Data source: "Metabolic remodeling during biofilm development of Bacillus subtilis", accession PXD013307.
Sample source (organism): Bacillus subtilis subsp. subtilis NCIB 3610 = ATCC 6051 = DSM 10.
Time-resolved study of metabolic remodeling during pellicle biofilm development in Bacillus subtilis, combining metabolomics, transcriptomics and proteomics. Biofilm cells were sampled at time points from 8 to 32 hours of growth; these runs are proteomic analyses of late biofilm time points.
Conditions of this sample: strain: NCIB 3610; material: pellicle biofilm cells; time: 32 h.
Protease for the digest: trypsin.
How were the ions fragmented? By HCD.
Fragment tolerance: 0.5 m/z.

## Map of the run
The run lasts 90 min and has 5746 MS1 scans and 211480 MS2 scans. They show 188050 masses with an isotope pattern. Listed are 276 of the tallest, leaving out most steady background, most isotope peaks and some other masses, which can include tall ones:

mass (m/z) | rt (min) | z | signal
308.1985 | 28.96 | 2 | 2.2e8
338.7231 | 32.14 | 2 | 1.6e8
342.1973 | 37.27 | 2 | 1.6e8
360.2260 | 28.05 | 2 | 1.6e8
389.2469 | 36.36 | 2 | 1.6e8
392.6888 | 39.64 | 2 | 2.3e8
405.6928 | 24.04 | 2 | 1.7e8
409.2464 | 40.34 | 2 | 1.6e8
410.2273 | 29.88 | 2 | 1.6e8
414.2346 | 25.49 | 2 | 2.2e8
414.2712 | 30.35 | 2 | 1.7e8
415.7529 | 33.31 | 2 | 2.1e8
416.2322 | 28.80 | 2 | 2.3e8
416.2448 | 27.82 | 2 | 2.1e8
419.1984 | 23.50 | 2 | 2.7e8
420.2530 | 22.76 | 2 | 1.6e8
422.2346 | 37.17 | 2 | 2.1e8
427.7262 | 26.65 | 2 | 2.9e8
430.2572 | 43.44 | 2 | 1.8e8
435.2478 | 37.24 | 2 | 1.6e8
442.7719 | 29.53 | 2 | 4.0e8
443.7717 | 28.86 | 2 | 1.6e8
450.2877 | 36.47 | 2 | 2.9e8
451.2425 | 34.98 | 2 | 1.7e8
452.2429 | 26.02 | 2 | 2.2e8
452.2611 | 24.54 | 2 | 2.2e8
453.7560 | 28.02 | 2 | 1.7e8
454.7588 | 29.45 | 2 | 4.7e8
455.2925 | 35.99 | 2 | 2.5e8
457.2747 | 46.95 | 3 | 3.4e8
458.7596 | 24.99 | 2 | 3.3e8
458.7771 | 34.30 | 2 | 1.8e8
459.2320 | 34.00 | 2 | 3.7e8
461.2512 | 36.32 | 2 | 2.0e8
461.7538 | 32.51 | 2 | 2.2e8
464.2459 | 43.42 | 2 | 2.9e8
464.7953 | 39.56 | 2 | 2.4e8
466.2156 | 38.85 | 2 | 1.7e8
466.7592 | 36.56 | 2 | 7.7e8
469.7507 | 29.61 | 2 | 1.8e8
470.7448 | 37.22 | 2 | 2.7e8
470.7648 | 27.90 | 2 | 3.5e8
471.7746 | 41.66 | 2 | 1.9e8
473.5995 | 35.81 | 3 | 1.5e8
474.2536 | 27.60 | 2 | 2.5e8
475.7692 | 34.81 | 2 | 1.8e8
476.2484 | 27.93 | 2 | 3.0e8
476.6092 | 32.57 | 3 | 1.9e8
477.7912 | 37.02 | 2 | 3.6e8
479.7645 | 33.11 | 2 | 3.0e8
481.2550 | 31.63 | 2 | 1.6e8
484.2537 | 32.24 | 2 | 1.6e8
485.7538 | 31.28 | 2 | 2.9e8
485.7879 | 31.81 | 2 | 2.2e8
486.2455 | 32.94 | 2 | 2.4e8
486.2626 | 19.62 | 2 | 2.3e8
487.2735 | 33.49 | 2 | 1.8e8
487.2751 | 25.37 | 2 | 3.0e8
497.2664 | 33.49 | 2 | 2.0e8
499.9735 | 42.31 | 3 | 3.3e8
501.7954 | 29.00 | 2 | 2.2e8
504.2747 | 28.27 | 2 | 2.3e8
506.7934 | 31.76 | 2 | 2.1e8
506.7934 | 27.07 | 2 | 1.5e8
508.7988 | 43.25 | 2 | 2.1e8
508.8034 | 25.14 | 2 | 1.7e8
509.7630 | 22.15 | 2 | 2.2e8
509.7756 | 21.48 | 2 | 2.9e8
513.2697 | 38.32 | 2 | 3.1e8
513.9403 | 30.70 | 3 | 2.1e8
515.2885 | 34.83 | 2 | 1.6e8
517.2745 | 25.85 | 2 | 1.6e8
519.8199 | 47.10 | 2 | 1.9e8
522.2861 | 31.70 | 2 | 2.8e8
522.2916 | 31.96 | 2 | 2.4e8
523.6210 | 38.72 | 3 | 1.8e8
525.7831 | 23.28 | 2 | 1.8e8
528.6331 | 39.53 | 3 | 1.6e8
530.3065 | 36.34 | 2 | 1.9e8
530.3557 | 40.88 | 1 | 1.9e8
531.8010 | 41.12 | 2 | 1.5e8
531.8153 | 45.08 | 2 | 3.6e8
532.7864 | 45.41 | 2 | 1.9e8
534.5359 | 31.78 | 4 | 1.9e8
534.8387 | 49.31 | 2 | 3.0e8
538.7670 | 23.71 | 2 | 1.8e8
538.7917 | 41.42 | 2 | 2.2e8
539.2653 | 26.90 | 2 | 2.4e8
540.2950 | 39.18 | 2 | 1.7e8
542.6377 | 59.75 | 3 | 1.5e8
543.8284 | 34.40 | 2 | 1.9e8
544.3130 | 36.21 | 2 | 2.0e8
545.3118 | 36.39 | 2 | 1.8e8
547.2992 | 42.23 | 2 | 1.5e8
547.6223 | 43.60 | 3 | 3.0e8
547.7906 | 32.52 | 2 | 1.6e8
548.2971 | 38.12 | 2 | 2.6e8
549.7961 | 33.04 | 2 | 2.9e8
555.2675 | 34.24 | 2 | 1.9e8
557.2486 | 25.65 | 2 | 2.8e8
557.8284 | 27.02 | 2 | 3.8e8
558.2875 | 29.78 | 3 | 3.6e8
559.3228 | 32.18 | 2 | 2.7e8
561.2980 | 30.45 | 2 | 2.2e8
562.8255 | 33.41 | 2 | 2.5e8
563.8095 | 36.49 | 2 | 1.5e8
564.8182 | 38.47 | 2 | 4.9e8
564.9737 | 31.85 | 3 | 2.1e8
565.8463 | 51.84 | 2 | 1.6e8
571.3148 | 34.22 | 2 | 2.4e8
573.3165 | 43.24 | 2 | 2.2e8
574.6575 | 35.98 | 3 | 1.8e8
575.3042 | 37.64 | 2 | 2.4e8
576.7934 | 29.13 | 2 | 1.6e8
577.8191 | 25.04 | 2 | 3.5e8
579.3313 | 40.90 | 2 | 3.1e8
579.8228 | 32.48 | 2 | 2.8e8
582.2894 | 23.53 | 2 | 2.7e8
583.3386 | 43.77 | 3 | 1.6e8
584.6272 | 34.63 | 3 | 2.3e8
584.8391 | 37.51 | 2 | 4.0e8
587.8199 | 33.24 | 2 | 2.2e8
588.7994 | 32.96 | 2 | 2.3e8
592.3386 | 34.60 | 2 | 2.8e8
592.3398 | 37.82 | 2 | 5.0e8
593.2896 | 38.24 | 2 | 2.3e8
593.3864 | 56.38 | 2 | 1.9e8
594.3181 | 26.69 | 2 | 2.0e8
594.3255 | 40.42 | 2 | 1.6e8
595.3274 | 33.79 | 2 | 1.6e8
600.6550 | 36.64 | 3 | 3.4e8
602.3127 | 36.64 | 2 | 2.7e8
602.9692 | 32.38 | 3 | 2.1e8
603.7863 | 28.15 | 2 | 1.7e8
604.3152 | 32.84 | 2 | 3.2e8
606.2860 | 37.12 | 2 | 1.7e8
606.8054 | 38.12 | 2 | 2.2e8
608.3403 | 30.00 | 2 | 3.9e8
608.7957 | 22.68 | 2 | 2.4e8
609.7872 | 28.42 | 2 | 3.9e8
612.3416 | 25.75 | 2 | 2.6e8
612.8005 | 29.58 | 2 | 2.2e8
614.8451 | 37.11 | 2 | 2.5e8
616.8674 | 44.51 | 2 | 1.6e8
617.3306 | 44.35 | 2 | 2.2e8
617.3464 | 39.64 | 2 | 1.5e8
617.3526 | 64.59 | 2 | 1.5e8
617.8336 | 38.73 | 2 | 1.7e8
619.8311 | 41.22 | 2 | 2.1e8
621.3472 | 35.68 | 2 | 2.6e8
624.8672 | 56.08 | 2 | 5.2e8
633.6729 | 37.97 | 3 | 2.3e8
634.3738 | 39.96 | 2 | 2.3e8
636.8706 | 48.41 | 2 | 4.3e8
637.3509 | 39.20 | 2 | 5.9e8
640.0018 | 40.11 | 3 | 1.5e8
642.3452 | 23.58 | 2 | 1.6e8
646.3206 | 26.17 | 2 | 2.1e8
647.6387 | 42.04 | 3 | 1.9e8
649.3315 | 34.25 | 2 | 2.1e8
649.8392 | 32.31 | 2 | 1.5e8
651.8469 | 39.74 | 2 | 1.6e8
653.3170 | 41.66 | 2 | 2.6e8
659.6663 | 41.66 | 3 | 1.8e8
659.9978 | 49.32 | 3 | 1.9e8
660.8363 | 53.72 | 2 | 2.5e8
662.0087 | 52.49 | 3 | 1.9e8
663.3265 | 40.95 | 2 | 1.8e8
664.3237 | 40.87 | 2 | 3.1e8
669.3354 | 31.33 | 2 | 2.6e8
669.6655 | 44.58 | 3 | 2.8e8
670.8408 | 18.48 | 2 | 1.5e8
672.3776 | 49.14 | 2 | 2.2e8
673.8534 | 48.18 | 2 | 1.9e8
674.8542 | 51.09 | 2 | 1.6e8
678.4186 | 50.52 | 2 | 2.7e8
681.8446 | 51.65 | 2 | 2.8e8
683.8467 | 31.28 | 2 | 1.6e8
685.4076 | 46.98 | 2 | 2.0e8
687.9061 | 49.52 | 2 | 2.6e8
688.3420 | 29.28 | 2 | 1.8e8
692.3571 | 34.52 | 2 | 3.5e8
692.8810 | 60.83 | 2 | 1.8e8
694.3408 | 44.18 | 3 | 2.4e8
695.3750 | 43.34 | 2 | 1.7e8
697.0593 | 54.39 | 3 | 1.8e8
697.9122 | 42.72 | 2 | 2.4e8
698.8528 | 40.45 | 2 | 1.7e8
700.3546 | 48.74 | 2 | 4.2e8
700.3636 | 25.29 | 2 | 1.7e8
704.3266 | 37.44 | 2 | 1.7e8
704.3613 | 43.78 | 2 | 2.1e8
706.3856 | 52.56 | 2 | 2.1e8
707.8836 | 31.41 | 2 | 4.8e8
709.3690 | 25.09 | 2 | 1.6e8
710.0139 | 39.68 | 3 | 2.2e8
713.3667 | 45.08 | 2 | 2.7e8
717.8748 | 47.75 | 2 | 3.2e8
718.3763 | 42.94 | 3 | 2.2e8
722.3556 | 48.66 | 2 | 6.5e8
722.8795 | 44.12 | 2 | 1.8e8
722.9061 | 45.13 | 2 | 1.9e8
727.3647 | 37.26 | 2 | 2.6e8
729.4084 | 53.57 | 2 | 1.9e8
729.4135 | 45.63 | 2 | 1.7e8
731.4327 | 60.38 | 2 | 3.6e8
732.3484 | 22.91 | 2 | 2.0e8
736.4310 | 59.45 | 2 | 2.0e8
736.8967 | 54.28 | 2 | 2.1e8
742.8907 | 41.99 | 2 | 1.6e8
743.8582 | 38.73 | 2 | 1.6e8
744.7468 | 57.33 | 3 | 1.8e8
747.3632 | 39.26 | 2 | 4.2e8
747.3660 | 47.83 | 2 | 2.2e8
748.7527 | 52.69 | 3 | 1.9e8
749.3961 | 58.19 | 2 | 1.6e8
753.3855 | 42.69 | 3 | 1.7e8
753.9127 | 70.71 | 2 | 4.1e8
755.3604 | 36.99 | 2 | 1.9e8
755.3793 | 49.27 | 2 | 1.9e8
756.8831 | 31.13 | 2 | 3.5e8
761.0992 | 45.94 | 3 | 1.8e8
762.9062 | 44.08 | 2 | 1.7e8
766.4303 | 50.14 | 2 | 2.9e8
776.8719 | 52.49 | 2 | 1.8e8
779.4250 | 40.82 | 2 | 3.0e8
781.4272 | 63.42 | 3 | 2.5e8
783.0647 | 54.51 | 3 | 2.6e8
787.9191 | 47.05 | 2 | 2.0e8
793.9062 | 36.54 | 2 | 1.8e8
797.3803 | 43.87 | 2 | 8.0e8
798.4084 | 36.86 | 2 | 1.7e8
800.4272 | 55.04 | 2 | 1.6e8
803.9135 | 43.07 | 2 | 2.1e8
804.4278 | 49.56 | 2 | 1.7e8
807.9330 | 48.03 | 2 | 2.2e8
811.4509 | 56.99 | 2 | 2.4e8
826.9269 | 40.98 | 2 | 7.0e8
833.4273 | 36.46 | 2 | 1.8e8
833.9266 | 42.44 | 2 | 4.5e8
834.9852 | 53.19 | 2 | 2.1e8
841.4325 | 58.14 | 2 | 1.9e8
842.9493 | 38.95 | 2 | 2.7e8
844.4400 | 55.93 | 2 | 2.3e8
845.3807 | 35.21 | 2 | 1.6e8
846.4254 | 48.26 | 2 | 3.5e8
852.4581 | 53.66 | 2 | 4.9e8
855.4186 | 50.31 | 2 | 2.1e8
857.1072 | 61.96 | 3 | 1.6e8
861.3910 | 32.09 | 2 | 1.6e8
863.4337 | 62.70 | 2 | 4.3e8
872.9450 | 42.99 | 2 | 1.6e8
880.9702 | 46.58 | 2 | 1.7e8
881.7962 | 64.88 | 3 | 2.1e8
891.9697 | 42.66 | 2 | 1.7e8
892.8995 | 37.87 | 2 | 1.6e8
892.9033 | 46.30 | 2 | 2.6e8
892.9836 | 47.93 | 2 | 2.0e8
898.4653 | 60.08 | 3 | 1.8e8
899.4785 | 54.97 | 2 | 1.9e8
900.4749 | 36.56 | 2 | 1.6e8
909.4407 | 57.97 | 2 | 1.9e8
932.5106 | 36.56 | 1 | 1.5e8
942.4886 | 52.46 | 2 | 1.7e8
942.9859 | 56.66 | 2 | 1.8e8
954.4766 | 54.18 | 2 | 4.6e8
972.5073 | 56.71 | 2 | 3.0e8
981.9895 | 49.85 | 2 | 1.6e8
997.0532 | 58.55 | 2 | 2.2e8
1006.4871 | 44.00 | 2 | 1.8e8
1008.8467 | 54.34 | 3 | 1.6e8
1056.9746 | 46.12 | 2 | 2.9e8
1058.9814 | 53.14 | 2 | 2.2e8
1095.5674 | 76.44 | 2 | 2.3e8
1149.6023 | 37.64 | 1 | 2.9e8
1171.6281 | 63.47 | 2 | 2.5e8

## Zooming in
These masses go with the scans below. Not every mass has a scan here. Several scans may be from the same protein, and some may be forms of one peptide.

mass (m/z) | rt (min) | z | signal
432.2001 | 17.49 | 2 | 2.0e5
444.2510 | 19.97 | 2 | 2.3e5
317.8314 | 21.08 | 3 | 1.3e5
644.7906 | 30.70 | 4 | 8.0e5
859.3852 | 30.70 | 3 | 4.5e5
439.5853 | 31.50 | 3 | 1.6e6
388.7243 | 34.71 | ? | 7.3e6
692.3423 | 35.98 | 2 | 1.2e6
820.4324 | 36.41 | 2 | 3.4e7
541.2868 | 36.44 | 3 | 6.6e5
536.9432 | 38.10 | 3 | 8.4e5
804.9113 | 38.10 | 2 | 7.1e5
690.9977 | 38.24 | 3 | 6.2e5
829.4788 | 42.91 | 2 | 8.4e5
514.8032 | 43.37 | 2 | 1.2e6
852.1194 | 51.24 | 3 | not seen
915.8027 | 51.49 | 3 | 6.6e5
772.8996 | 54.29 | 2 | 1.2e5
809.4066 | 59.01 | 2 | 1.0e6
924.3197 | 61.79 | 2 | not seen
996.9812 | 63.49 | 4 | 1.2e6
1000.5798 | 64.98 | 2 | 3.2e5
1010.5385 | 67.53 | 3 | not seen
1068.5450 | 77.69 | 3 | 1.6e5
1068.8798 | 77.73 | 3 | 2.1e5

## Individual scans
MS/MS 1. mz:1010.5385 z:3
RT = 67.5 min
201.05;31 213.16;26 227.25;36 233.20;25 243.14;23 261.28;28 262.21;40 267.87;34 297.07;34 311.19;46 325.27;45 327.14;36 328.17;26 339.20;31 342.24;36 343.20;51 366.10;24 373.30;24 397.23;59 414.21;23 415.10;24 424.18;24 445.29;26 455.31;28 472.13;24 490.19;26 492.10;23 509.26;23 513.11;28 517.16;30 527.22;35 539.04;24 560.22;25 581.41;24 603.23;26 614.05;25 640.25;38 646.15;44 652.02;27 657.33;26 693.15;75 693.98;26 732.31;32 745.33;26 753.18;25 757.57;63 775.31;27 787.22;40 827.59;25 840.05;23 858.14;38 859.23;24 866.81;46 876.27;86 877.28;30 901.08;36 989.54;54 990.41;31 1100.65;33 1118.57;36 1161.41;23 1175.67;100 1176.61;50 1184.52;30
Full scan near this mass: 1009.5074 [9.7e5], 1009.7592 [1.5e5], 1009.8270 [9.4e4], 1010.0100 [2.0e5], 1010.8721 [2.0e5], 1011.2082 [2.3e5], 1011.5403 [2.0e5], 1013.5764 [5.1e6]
Assignments:
1175.67 y10
876.27 y7
693.15 b14²⁺ or y12²⁺
989.54 y8
1176.61 y10 iso1
646.15 y5
787.22 b7
640.25 b6
1118.57 y9
527.22 b5
1100.65 b11
990.41 y8 iso1
877.28 y7 iso1
517.16 y4
775.31 y6
509.26 b5-H2O
414.21 b4
Ranked matches: {"GKLDILFANAGIGNFLPLGEITEEQVDR": "99%"}
Source protein: Uncharacterized oxidoreductase YkvO (ykvO, O31680)

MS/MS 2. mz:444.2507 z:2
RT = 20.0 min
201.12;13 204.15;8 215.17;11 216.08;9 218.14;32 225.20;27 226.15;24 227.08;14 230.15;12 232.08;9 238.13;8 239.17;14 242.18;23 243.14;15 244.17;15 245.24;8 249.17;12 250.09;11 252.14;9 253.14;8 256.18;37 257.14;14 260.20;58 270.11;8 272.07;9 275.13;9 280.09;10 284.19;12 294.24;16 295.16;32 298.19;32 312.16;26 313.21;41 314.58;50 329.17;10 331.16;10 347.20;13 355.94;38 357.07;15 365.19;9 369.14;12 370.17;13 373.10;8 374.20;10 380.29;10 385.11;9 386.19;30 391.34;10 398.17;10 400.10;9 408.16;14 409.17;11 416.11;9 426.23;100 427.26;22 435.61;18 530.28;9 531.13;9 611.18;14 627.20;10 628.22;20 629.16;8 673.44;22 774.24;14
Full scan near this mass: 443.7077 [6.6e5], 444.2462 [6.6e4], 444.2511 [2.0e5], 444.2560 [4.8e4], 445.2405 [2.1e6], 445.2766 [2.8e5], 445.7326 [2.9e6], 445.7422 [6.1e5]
Assignments: -
Ranked matches: unassigned

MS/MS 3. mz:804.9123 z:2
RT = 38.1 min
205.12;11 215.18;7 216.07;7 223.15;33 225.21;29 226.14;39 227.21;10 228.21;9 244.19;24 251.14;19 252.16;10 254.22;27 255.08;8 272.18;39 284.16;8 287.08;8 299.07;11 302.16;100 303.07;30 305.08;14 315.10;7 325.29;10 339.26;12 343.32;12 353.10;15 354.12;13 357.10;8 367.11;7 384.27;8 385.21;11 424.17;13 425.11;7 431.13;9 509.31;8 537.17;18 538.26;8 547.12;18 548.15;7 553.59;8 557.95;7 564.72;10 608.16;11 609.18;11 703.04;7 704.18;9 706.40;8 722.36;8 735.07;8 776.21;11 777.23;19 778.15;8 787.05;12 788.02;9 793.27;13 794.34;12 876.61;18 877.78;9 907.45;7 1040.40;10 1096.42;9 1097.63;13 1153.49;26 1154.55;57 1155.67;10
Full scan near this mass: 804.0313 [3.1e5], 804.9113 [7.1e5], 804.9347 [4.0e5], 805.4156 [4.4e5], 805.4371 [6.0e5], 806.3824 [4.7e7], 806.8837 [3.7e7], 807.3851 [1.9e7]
Assignments:
302.16 y2
225.21 b2
537.17 b5
353.10 b3
424.17 b4
793.27 b8
205.12 y1
608.16 b6
325.29 a3
704.18 b7-H2O
538.26 b5 iso1
509.31 a5
284.16 y2-H2O
722.36 b7
Ranked matches: {"HSQALANALGTDKPW": "99%"}
Source protein: Uncharacterized acyl-CoA thioester hydrolase YkhA (ykhA, P49851)

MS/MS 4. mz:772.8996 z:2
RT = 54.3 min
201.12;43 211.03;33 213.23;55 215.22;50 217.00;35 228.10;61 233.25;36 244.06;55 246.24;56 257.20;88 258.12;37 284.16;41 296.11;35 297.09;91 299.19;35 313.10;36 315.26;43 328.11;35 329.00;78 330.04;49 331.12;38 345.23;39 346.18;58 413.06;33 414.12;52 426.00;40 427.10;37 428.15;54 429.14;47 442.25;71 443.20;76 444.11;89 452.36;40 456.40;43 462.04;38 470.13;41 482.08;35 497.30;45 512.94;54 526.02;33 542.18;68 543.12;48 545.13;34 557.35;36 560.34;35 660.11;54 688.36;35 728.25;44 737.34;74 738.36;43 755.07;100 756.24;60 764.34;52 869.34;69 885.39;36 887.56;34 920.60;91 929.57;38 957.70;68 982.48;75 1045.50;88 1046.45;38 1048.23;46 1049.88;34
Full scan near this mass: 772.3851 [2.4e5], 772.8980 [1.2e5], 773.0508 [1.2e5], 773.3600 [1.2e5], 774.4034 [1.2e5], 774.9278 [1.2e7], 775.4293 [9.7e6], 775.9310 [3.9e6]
Assignments:
297.09 b2-H2O
542.18 y5
244.06 y2
428.15 b3
728.25 b6
315.26 b2
557.35 b4
Ranked matches: {"QWIENGM(ox)KIANPK": "35%"}
Source protein: a variant or close relative of Uncharacterized protein YozI (yozI, O31838), if the peptide is right

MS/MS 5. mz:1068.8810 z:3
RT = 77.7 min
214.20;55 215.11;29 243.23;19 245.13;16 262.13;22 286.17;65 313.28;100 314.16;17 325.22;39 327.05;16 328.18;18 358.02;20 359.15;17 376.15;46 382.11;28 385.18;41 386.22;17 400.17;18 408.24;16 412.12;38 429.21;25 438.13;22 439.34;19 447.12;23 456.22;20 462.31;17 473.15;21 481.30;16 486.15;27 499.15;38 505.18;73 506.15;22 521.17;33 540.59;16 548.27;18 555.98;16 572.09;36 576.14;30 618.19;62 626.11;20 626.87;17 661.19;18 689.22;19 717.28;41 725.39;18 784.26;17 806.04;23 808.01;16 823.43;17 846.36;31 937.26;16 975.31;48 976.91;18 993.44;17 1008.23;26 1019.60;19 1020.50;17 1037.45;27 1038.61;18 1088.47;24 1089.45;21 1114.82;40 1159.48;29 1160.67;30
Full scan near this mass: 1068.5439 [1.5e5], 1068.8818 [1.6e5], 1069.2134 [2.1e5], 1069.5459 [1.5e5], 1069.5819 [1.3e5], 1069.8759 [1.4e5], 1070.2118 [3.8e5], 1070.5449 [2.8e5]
Assignments:
505.18 y4
618.19 y5
975.31 y8
376.15 y3
717.28 y6
1114.82 b22²⁺
412.12 b4
499.15 b5
846.36 y7
1159.48 y10
1037.45 b11
1088.47 y9
506.15 y4 iso1
262.13 y2
1038.61 b11 iso1
823.43 b9
Ranked matches: {"VNVVSPGGILTPAYDELFGDALEEVLENSR with an M+1 precursor": "99%"}
Source protein: Uncharacterized oxidoreductase YkvO (ykvO, O31680)

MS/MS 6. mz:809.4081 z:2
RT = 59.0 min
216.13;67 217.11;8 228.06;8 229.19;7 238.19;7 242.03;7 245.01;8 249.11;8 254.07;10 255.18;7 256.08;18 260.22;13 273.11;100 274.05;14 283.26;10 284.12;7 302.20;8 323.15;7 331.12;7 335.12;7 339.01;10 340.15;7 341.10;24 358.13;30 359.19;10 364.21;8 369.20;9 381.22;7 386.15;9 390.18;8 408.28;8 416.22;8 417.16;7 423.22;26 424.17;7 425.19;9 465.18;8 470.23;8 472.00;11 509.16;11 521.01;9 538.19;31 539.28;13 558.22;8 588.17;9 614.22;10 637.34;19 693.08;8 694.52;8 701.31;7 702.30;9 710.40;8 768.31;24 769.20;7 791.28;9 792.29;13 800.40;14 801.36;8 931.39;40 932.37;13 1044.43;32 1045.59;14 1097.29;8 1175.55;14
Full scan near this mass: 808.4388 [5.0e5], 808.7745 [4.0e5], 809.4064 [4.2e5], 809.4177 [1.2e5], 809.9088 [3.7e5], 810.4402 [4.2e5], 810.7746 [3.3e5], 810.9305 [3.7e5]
Assignments:
273.11 b3
216.13 b2
931.39 y7
1044.43 y8
538.19 y4
358.13 a4
423.22 y3
768.31 y6
637.34 y5
256.08 b3-NH3
800.40 parent-H2O²⁺
1045.59 y8 iso1
1175.55 y9
260.22 y2
932.37 y7 iso1
539.28 y4 iso1
588.17 y9²⁺
425.19 b5-H2O
369.20 b4-NH3
702.30 y12²⁺
386.15 b4
245.01 a3
769.20 y6 iso1
424.17 y3 iso1
Ranked matches: {"SQGIGMLYMVDYLK": "99%"}
Source protein: Uncharacterized protein YqbC (yqbC, P45919)

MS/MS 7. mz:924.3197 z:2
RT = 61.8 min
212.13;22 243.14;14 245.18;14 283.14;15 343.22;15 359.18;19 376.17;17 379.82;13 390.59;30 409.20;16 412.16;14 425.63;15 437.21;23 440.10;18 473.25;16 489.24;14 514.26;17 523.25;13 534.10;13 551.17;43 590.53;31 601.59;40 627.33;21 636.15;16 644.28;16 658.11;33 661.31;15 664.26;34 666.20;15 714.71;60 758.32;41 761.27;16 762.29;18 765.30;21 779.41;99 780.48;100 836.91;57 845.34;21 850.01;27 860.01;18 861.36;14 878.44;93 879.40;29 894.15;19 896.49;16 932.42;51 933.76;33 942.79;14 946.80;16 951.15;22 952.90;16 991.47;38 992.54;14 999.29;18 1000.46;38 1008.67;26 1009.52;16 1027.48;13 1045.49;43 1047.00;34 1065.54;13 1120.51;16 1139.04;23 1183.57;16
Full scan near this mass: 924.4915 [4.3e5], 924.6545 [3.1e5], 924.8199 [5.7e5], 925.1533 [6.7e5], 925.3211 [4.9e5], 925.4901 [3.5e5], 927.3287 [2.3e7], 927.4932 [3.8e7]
Assignments: -
Ranked matches: none found

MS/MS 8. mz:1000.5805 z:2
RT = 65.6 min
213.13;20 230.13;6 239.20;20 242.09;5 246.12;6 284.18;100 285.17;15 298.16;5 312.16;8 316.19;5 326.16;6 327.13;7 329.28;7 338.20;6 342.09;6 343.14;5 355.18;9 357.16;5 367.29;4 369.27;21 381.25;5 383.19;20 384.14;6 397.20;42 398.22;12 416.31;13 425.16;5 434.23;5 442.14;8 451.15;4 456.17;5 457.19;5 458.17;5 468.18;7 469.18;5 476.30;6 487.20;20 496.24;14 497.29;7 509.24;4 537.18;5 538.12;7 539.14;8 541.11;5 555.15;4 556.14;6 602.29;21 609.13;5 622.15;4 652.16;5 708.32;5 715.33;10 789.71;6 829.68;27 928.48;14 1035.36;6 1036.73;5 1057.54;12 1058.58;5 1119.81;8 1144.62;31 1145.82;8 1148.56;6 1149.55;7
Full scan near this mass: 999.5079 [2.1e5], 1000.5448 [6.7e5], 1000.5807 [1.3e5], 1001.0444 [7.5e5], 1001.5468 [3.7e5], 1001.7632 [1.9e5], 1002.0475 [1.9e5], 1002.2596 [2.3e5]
Assignments: -
Ranked matches: none found

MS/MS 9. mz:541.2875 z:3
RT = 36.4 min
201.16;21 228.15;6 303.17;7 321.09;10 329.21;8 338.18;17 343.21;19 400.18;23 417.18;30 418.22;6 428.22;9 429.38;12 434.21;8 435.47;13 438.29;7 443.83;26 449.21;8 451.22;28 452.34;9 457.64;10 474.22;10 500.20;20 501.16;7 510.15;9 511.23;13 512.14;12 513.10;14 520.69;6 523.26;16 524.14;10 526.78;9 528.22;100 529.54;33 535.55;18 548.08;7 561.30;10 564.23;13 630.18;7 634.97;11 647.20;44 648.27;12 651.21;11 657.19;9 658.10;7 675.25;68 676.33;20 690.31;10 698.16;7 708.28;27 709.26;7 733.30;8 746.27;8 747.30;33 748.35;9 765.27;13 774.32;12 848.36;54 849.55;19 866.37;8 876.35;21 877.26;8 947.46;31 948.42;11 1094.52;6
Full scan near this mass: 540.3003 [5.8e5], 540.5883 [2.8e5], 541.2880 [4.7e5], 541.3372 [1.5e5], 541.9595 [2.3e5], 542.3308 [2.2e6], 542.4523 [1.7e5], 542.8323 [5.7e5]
Assignments:
528.22 b5
675.25 b6
848.36 y8
529.54 b11²⁺
947.46 y9
451.22 y3
708.28 y6
400.18 b4
500.20 a5
676.33 b6 iso1
849.55 y8 iso1
343.21 b3
535.55 parent-H2O³⁺
338.18 y2 or b6²⁺
564.23 y4
765.27 y7
774.32 b7
429.38 b8²⁺
651.21 y5
948.42 y9 iso1
474.22 y9²⁺
690.31 y6-H2O
457.64 b9²⁺
321.09 y2-NH3
452.34 y3 iso1
657.19 b6-H2O
510.15 b5-H2O
733.30 y14²⁺
434.21 y3-NH3
548.08 y10²⁺
709.26 y6 iso1
228.15 b2
520.69 b11-H2O²⁺
1094.52 y10
Ranked matches: {"RADGQFVT(-h2o)GGSILYR": "90%"}
Source protein: Large ribosomal subunit protein bL27 (rpmA, P05657)

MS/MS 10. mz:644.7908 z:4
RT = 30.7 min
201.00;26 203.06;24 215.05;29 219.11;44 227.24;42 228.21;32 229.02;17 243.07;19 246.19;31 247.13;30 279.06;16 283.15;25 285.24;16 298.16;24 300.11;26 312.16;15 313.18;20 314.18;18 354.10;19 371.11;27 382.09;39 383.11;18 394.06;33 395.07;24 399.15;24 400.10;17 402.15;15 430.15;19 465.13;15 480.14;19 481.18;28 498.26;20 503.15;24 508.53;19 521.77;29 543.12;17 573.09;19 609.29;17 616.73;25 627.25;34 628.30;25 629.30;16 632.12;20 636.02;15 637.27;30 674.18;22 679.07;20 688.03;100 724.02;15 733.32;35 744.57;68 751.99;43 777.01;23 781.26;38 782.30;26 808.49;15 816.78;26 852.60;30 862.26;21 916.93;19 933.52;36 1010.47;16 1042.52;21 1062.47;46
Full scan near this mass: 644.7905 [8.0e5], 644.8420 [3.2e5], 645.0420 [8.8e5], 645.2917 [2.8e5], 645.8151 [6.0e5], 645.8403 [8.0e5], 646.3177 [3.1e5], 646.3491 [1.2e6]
Assignments:
688.03 y11²⁺
744.57 y12²⁺
781.26 b14²⁺
852.60 y14²⁺
637.27 y10²⁺
298.16 b3-H2O
203.06 b2
430.15 b4
508.53 y8²⁺
543.12 b5
Ranked matches: {"DSLNLESNSEITEETHSHYNEK": "99%"}
Source protein: Uncharacterized protein YqbC (yqbC, P45919)

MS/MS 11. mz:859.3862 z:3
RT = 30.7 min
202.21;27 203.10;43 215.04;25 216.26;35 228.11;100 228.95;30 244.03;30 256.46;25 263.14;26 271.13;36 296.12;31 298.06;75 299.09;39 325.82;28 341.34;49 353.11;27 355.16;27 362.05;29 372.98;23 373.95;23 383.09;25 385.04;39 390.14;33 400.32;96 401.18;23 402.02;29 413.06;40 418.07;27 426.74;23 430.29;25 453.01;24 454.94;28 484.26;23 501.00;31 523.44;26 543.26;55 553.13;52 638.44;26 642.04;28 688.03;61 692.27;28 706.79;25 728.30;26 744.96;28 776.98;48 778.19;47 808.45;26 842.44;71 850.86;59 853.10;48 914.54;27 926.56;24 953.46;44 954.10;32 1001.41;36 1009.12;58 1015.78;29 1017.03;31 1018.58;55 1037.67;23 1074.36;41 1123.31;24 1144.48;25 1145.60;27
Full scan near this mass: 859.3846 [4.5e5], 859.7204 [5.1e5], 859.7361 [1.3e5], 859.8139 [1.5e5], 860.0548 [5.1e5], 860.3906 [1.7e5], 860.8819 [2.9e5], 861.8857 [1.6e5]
The same neutral mass as scan 10, at another charge and at about the same time. Shared peaks include scan 10's b2, b4, b5 and y11²⁺.
Assignments:
298.06 b3-H2O
688.03 y11²⁺
543.26 b5
553.13 y4
203.10 b2
1074.36 y18²⁺
390.14 y3
914.54 y7
430.29 b4
1144.48 y9
Ranked matches: {"DSLNLESNSEITEETHSHYNEK": "99%"}
Source protein: Uncharacterized protein YqbC (yqbC, P45919)

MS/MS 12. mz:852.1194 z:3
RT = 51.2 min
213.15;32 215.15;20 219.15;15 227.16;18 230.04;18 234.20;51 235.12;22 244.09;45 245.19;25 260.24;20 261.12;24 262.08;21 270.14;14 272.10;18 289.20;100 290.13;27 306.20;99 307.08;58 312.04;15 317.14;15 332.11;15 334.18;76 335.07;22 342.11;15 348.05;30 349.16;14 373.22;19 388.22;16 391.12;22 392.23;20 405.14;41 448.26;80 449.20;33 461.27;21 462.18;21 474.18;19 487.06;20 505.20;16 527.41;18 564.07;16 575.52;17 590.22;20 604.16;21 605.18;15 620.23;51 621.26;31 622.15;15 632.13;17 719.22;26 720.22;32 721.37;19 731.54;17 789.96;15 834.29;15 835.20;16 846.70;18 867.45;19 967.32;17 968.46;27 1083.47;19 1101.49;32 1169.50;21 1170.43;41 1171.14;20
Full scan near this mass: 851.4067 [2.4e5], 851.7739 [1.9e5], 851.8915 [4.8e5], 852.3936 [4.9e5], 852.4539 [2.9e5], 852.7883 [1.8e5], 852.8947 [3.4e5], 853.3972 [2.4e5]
Assignments: -
Ranked matches: unidentified

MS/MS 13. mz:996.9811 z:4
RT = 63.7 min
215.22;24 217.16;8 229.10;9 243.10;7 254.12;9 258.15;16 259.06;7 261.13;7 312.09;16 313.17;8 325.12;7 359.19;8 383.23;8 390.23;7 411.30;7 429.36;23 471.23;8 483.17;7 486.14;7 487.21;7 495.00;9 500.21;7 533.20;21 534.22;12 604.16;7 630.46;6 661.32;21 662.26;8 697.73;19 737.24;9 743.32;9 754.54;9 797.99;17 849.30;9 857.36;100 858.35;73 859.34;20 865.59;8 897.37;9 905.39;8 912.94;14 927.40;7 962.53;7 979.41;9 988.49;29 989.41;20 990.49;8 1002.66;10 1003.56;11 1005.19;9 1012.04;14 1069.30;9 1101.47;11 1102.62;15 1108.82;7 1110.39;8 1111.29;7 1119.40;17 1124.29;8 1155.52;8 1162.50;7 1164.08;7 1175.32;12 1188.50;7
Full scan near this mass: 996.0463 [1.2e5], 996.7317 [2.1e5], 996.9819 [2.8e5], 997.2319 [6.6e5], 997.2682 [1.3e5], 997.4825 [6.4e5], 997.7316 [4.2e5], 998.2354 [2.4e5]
Assignments: -
Ranked matches: no peptide assigned

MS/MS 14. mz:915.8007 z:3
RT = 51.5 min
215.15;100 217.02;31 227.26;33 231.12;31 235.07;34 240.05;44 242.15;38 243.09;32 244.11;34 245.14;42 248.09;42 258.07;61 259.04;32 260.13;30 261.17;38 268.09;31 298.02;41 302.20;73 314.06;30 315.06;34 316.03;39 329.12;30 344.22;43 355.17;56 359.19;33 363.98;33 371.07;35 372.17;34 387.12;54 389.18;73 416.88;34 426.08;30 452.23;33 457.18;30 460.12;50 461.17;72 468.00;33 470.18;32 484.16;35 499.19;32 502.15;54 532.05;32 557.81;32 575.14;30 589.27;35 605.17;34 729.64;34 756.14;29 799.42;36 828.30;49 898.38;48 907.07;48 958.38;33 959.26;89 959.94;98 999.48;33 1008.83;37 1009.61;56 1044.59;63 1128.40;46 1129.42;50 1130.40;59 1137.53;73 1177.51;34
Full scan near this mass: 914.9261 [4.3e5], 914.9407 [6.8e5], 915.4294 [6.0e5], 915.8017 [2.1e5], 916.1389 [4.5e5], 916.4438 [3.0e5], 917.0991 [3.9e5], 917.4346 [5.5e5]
Assignments: -
Ranked matches: no confident match

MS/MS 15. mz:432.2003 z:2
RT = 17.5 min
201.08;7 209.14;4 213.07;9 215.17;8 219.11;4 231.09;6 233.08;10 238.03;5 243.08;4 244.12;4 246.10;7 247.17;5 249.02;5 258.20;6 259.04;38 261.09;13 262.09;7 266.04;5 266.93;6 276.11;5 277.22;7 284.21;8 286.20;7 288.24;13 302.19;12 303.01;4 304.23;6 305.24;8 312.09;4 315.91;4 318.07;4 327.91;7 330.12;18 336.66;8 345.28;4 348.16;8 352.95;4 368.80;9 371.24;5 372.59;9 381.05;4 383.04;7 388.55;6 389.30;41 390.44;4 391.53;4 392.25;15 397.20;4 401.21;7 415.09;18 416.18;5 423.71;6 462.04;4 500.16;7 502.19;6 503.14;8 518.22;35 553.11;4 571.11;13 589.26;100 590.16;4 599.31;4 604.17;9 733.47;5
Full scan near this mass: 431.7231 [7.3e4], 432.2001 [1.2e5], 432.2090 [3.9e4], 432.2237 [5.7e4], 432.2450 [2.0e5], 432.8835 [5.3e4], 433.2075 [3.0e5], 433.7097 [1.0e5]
Assignments:
259.04 y2-NH3
261.09 b2
302.19 y5²⁺
233.08 a2
502.19 y4
258.20 y2-H2O
276.11 y2
243.08 b2-H2O
Ranked matches: {"METPETR": "25%"}
Source protein: Uncharacterized acyl-CoA thioester hydrolase YkhA (ykhA, P49851), if the peptide is right

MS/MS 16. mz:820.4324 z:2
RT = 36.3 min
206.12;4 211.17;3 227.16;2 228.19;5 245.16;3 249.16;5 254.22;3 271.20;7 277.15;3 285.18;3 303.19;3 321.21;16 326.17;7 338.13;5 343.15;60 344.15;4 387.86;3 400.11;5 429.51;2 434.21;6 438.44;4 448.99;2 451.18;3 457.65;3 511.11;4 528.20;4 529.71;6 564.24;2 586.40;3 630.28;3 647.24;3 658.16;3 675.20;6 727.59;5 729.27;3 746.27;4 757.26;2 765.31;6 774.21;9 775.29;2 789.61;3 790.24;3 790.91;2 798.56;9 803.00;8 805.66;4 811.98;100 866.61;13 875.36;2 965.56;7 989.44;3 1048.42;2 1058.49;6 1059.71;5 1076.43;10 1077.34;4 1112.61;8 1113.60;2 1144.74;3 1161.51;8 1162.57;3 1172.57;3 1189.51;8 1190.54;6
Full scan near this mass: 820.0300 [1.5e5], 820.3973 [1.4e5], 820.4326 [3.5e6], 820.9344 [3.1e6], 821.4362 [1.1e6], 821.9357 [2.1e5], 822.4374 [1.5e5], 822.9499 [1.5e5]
Compared with scan 9, the neutral mass is about 18.01 Da heavier. Recurring here: that scan's b3, b4, b5, b6, b7, y3, y4 and y7. Shifted by that mass: that scan's y8 to 866.61, y9 to 965.56, y10 to 1112.61.
Assignments:
343.15 b3
321.21 y2-NH3
866.61 y8
1076.43 b11
774.21 b7
1189.51 b12
1112.61 y10
326.17 b3-NH3
965.56 y9
1058.49 b11-H2O
1190.54 b12 iso1
675.20 b6
765.31 y7
338.13 y2
228.19 b2
400.11 b4
528.20 b5
511.11 b5-NH3
1077.34 b11 iso1
647.24 a6
211.17 b2-NH3
451.18 y3
658.16 b6-NH3
989.44 b10
1172.57 b12-NH3
564.24 y4
757.26 b7-NH3
1113.60 y10 iso1
775.29 b7 iso1
875.36 b8
Ranked matches: {"RADGQFVTGGSILYR": "99%"}
Source protein: Large ribosomal subunit protein bL27 (rpmA, P05657)

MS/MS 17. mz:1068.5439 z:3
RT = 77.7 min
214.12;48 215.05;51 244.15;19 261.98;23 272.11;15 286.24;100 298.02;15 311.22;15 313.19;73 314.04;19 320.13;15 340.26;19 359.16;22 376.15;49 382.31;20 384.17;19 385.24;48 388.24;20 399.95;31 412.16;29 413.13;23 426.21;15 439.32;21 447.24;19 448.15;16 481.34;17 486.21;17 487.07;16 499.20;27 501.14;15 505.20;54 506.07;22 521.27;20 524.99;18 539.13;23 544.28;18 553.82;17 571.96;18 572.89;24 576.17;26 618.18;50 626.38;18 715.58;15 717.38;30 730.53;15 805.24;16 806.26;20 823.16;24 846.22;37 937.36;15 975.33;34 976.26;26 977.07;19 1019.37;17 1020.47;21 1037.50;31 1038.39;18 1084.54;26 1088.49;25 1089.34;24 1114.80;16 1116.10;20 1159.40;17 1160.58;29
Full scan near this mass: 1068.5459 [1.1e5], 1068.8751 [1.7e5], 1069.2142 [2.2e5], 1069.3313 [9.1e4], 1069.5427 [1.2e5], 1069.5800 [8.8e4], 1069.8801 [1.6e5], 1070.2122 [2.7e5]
Assignments:
313.19 b3
505.20 y4
618.18 y5
376.15 y3
214.12 b2
846.22 y7
975.33 y8
1037.50 b11
717.38 y6
412.16 b4
499.20 b5
976.26 y8 iso1
1088.49 y9
261.98 y2
359.16 y6²⁺ or y3-NH3
506.07 y4 iso1
1020.47 b11-NH3
1038.39 b11 iso1
1159.40 y10
Ranked matches: {"VNVVSPGGILTPAYDELFGDALEEVLENSR": "99%"}
Source protein: Uncharacterized oxidoreductase YkvO (ykvO, O31680)

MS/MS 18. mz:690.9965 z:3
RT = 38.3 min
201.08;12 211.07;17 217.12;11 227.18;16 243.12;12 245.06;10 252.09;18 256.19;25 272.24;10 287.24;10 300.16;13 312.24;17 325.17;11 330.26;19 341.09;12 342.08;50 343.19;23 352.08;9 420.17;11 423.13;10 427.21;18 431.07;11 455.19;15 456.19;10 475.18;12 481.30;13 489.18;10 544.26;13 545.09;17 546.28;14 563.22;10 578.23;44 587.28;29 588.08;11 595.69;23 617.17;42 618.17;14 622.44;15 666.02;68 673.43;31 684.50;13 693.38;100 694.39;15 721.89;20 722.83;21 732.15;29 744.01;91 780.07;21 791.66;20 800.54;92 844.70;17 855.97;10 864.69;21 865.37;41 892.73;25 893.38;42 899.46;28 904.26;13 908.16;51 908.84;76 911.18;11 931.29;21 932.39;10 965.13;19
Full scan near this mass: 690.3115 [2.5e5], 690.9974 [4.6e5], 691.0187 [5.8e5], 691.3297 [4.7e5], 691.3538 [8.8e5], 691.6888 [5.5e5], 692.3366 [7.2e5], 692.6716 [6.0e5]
Assignments:
666.02 y11²⁺
617.17 y10²⁺
893.38 y15²⁺
780.07 y13²⁺
844.70 y14²⁺
243.12 y2-NH3
420.17 y3
287.24 b3
Ranked matches: {"TANPEDIPEELRNGDC(cam)LK": "55%"}
Source protein: Uncharacterized protein YozI (yozI, O31838), if the peptide is right

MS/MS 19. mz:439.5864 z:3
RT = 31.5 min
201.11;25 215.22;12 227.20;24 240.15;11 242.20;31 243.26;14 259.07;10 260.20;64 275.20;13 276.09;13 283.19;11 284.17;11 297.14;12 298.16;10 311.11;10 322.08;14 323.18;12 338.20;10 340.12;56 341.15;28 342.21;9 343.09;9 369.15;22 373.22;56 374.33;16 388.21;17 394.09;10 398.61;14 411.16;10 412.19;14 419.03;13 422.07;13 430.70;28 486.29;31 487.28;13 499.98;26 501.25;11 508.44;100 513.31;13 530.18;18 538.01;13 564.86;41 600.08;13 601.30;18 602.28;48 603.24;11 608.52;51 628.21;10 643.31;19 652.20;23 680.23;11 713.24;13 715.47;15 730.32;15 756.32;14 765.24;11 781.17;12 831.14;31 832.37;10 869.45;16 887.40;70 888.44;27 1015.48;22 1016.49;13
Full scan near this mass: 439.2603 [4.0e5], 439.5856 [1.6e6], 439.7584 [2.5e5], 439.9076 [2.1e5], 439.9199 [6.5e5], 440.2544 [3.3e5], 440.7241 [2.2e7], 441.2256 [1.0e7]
Assignments:
508.44 y9²⁺
887.40 y8
260.20 y2
373.22 y3
608.52 y11²⁺
602.28 b6
564.86 y10²⁺
486.29 y4
242.20 y2-H2O
888.44 y8 iso1
1015.48 y9
601.30 y5
374.33 y3 iso1
715.47 y6
412.19 b4-H2O
1016.49 y9 iso1
603.24 b6 iso1
Ranked matches: {"TSIKGDNDLLLK": "99%"}
Source protein: Uncharacterized protein YqbC (yqbC, P45919)

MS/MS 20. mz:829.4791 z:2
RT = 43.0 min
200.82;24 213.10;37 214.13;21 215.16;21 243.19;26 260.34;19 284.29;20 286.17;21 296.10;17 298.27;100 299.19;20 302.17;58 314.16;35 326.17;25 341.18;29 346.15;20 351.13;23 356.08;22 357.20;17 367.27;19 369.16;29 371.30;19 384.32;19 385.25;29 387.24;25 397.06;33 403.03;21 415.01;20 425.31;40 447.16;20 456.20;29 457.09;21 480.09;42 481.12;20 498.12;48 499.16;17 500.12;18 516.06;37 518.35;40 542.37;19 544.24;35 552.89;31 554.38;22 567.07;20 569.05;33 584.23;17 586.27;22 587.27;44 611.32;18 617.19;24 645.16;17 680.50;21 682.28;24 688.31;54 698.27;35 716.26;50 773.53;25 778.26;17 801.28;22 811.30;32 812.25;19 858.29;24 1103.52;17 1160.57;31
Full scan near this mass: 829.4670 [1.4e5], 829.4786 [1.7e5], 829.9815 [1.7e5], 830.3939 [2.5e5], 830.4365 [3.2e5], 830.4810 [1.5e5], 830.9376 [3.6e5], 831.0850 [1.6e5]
Assignments:
298.27 b3
688.31 y7
498.12 b5
518.35 y5
397.06 b4
1160.57 y13
369.16 a4
858.29 y9
801.28 y8
346.15 y3
447.16 y4
499.16 b5 iso1
1103.52 y12
584.23 a7
Ranked matches: {"IALVTGGTSGIGLATAQK": "99%"}
Source protein: Uncharacterized oxidoreductase YkvO (ykvO, O31680)

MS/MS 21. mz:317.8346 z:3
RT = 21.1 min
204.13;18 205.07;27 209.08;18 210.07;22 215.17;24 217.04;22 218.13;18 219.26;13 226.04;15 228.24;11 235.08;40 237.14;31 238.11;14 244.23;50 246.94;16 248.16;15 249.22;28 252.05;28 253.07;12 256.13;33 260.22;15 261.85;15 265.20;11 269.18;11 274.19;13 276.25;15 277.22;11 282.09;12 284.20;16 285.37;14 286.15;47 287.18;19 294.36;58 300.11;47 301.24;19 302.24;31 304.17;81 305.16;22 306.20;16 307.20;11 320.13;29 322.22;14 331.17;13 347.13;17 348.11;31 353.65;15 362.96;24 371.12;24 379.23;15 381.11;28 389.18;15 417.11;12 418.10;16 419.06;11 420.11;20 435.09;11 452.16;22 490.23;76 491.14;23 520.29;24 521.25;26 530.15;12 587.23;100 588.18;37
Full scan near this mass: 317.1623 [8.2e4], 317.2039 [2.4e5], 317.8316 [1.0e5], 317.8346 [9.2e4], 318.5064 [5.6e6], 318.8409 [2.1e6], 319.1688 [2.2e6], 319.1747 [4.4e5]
Assignments: -
Ranked matches: no peptide assigned

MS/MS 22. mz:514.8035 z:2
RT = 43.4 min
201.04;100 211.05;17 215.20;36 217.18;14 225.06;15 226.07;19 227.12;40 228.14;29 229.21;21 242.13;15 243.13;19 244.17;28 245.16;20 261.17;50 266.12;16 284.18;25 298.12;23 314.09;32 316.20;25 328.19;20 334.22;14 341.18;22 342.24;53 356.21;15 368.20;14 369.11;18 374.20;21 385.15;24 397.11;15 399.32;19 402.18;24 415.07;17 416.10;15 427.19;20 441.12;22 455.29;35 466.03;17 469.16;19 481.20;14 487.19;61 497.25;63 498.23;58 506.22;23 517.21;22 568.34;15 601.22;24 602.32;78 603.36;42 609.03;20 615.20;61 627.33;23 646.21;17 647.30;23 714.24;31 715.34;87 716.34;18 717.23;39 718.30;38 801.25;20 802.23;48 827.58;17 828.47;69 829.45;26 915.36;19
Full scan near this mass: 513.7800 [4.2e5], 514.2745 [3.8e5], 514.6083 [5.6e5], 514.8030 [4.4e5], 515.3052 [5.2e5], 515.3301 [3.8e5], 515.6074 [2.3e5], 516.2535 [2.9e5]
Assignments:
201.04 b2
715.34 y6
602.32 y5
828.47 y7
487.19 y4
261.17 y2
314.09 b3
244.17 y4²⁺ or y2-NH3
829.45 y7 iso1
627.33 a6
374.20 y3
427.19 b4
243.13 y2-H2O
716.34 y6 iso1
356.21 y3-H2O
Ranked matches: {"AEIIDLINK": "50%", "AEILDIINK": "50%"}
These differ only by I and L, which have the same mass.
Source protein: GTP 3',8-cyclase (moaA, P39757)

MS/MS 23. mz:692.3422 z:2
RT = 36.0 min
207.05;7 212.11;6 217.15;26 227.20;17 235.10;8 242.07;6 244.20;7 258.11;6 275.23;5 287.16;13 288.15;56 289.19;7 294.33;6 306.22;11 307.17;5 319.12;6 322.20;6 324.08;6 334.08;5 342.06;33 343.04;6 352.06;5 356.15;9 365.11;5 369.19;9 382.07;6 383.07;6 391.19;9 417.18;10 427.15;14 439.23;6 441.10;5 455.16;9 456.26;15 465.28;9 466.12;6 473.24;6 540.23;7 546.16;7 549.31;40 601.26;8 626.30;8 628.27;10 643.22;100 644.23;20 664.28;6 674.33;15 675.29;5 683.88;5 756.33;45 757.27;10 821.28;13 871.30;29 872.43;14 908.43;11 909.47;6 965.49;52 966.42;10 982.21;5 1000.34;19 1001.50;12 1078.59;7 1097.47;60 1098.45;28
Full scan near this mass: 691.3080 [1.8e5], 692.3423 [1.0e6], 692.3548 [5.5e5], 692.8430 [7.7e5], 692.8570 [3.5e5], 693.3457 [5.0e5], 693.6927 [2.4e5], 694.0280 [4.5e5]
Assignments:
643.22 y5
1097.47 y9
288.15 y2
756.33 y6
549.31 y9²⁺
871.30 y7
1098.45 y9 iso1
644.23 y5 iso1
1000.34 y8
427.15 y7-H2O²⁺
872.43 y7 iso1
287.16 b3
821.28 b8-NH3
1001.50 y8 iso1
417.18 y3
628.27 b6
757.27 y6 iso1
356.15 a4
626.30 y5-NH3
546.16 y4
Ranked matches: {"TANPEDIPEELR": "99%"}
Source protein: Uncharacterized protein YozI (yozI, O31838)

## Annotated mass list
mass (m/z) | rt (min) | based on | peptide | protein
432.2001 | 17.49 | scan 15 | METPETR (only a guess) | ykhA, if the peptide is right
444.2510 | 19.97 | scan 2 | unassigned | -
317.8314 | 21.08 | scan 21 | unassigned | -
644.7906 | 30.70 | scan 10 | DSLNLESNSEITEETHSHYNEK | yqbC
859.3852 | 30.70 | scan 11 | DSLNLESNSEITEETHSHYNEK | yqbC
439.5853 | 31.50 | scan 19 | TSIKGDNDLLLK | yqbC
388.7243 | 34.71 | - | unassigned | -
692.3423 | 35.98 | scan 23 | TANPEDIPEELR | yozI
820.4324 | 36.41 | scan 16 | RADGQFVTGGSILYR | rpmA
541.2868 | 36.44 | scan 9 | RADGQFVT(-h2o)GGSILYR | rpmA
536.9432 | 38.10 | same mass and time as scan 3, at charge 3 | HSQALANALGTDKPW | ykhA
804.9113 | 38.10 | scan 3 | HSQALANALGTDKPW | ykhA
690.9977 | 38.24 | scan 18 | TANPEDIPEELRNGDC(cam)LK (uncertain) | yozI, if the peptide is right
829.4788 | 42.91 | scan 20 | IALVTGGTSGIGLATAQK | ykvO
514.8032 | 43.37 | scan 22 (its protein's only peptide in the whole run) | AEIIDLINK (I or L uncertain) | moaA (rests on one peptide)
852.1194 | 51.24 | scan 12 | unassigned | -
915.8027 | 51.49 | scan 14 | unassigned | -
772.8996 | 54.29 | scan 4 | QWIENGM(ox)KIANPK (only a guess) | a variant or close relative of yozI, if the peptide is right
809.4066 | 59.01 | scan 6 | SQGIGMLYMVDYLK | yqbC
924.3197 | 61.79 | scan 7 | unassigned | -
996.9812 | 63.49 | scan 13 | unassigned | -
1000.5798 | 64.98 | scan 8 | unassigned | -
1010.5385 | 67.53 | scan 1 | GKLDILFANAGIGNFLPLGEITEEQVDR | ykvO
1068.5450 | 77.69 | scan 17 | VNVVSPGGILTPAYDELFGDALEEVLENSR | ykvO
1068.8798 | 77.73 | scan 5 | VNVVSPGGILTPAYDELFGDALEEVLENSR with an M+1 precursor | ykvO

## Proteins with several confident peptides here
- Scans 1, 5, 17 and 20: 3 peptides of Uncharacterized oxidoreductase YkvO (ykvO, O31680). These scans cover residues 8-25, 79-106 and 176-205 of its 248 residues.
- Scans 6, 10, 11 and 19: 3 peptides of Uncharacterized protein YqbC (yqbC, P45919). These scans cover residues 78-111 and 138-151 of its 217 residues.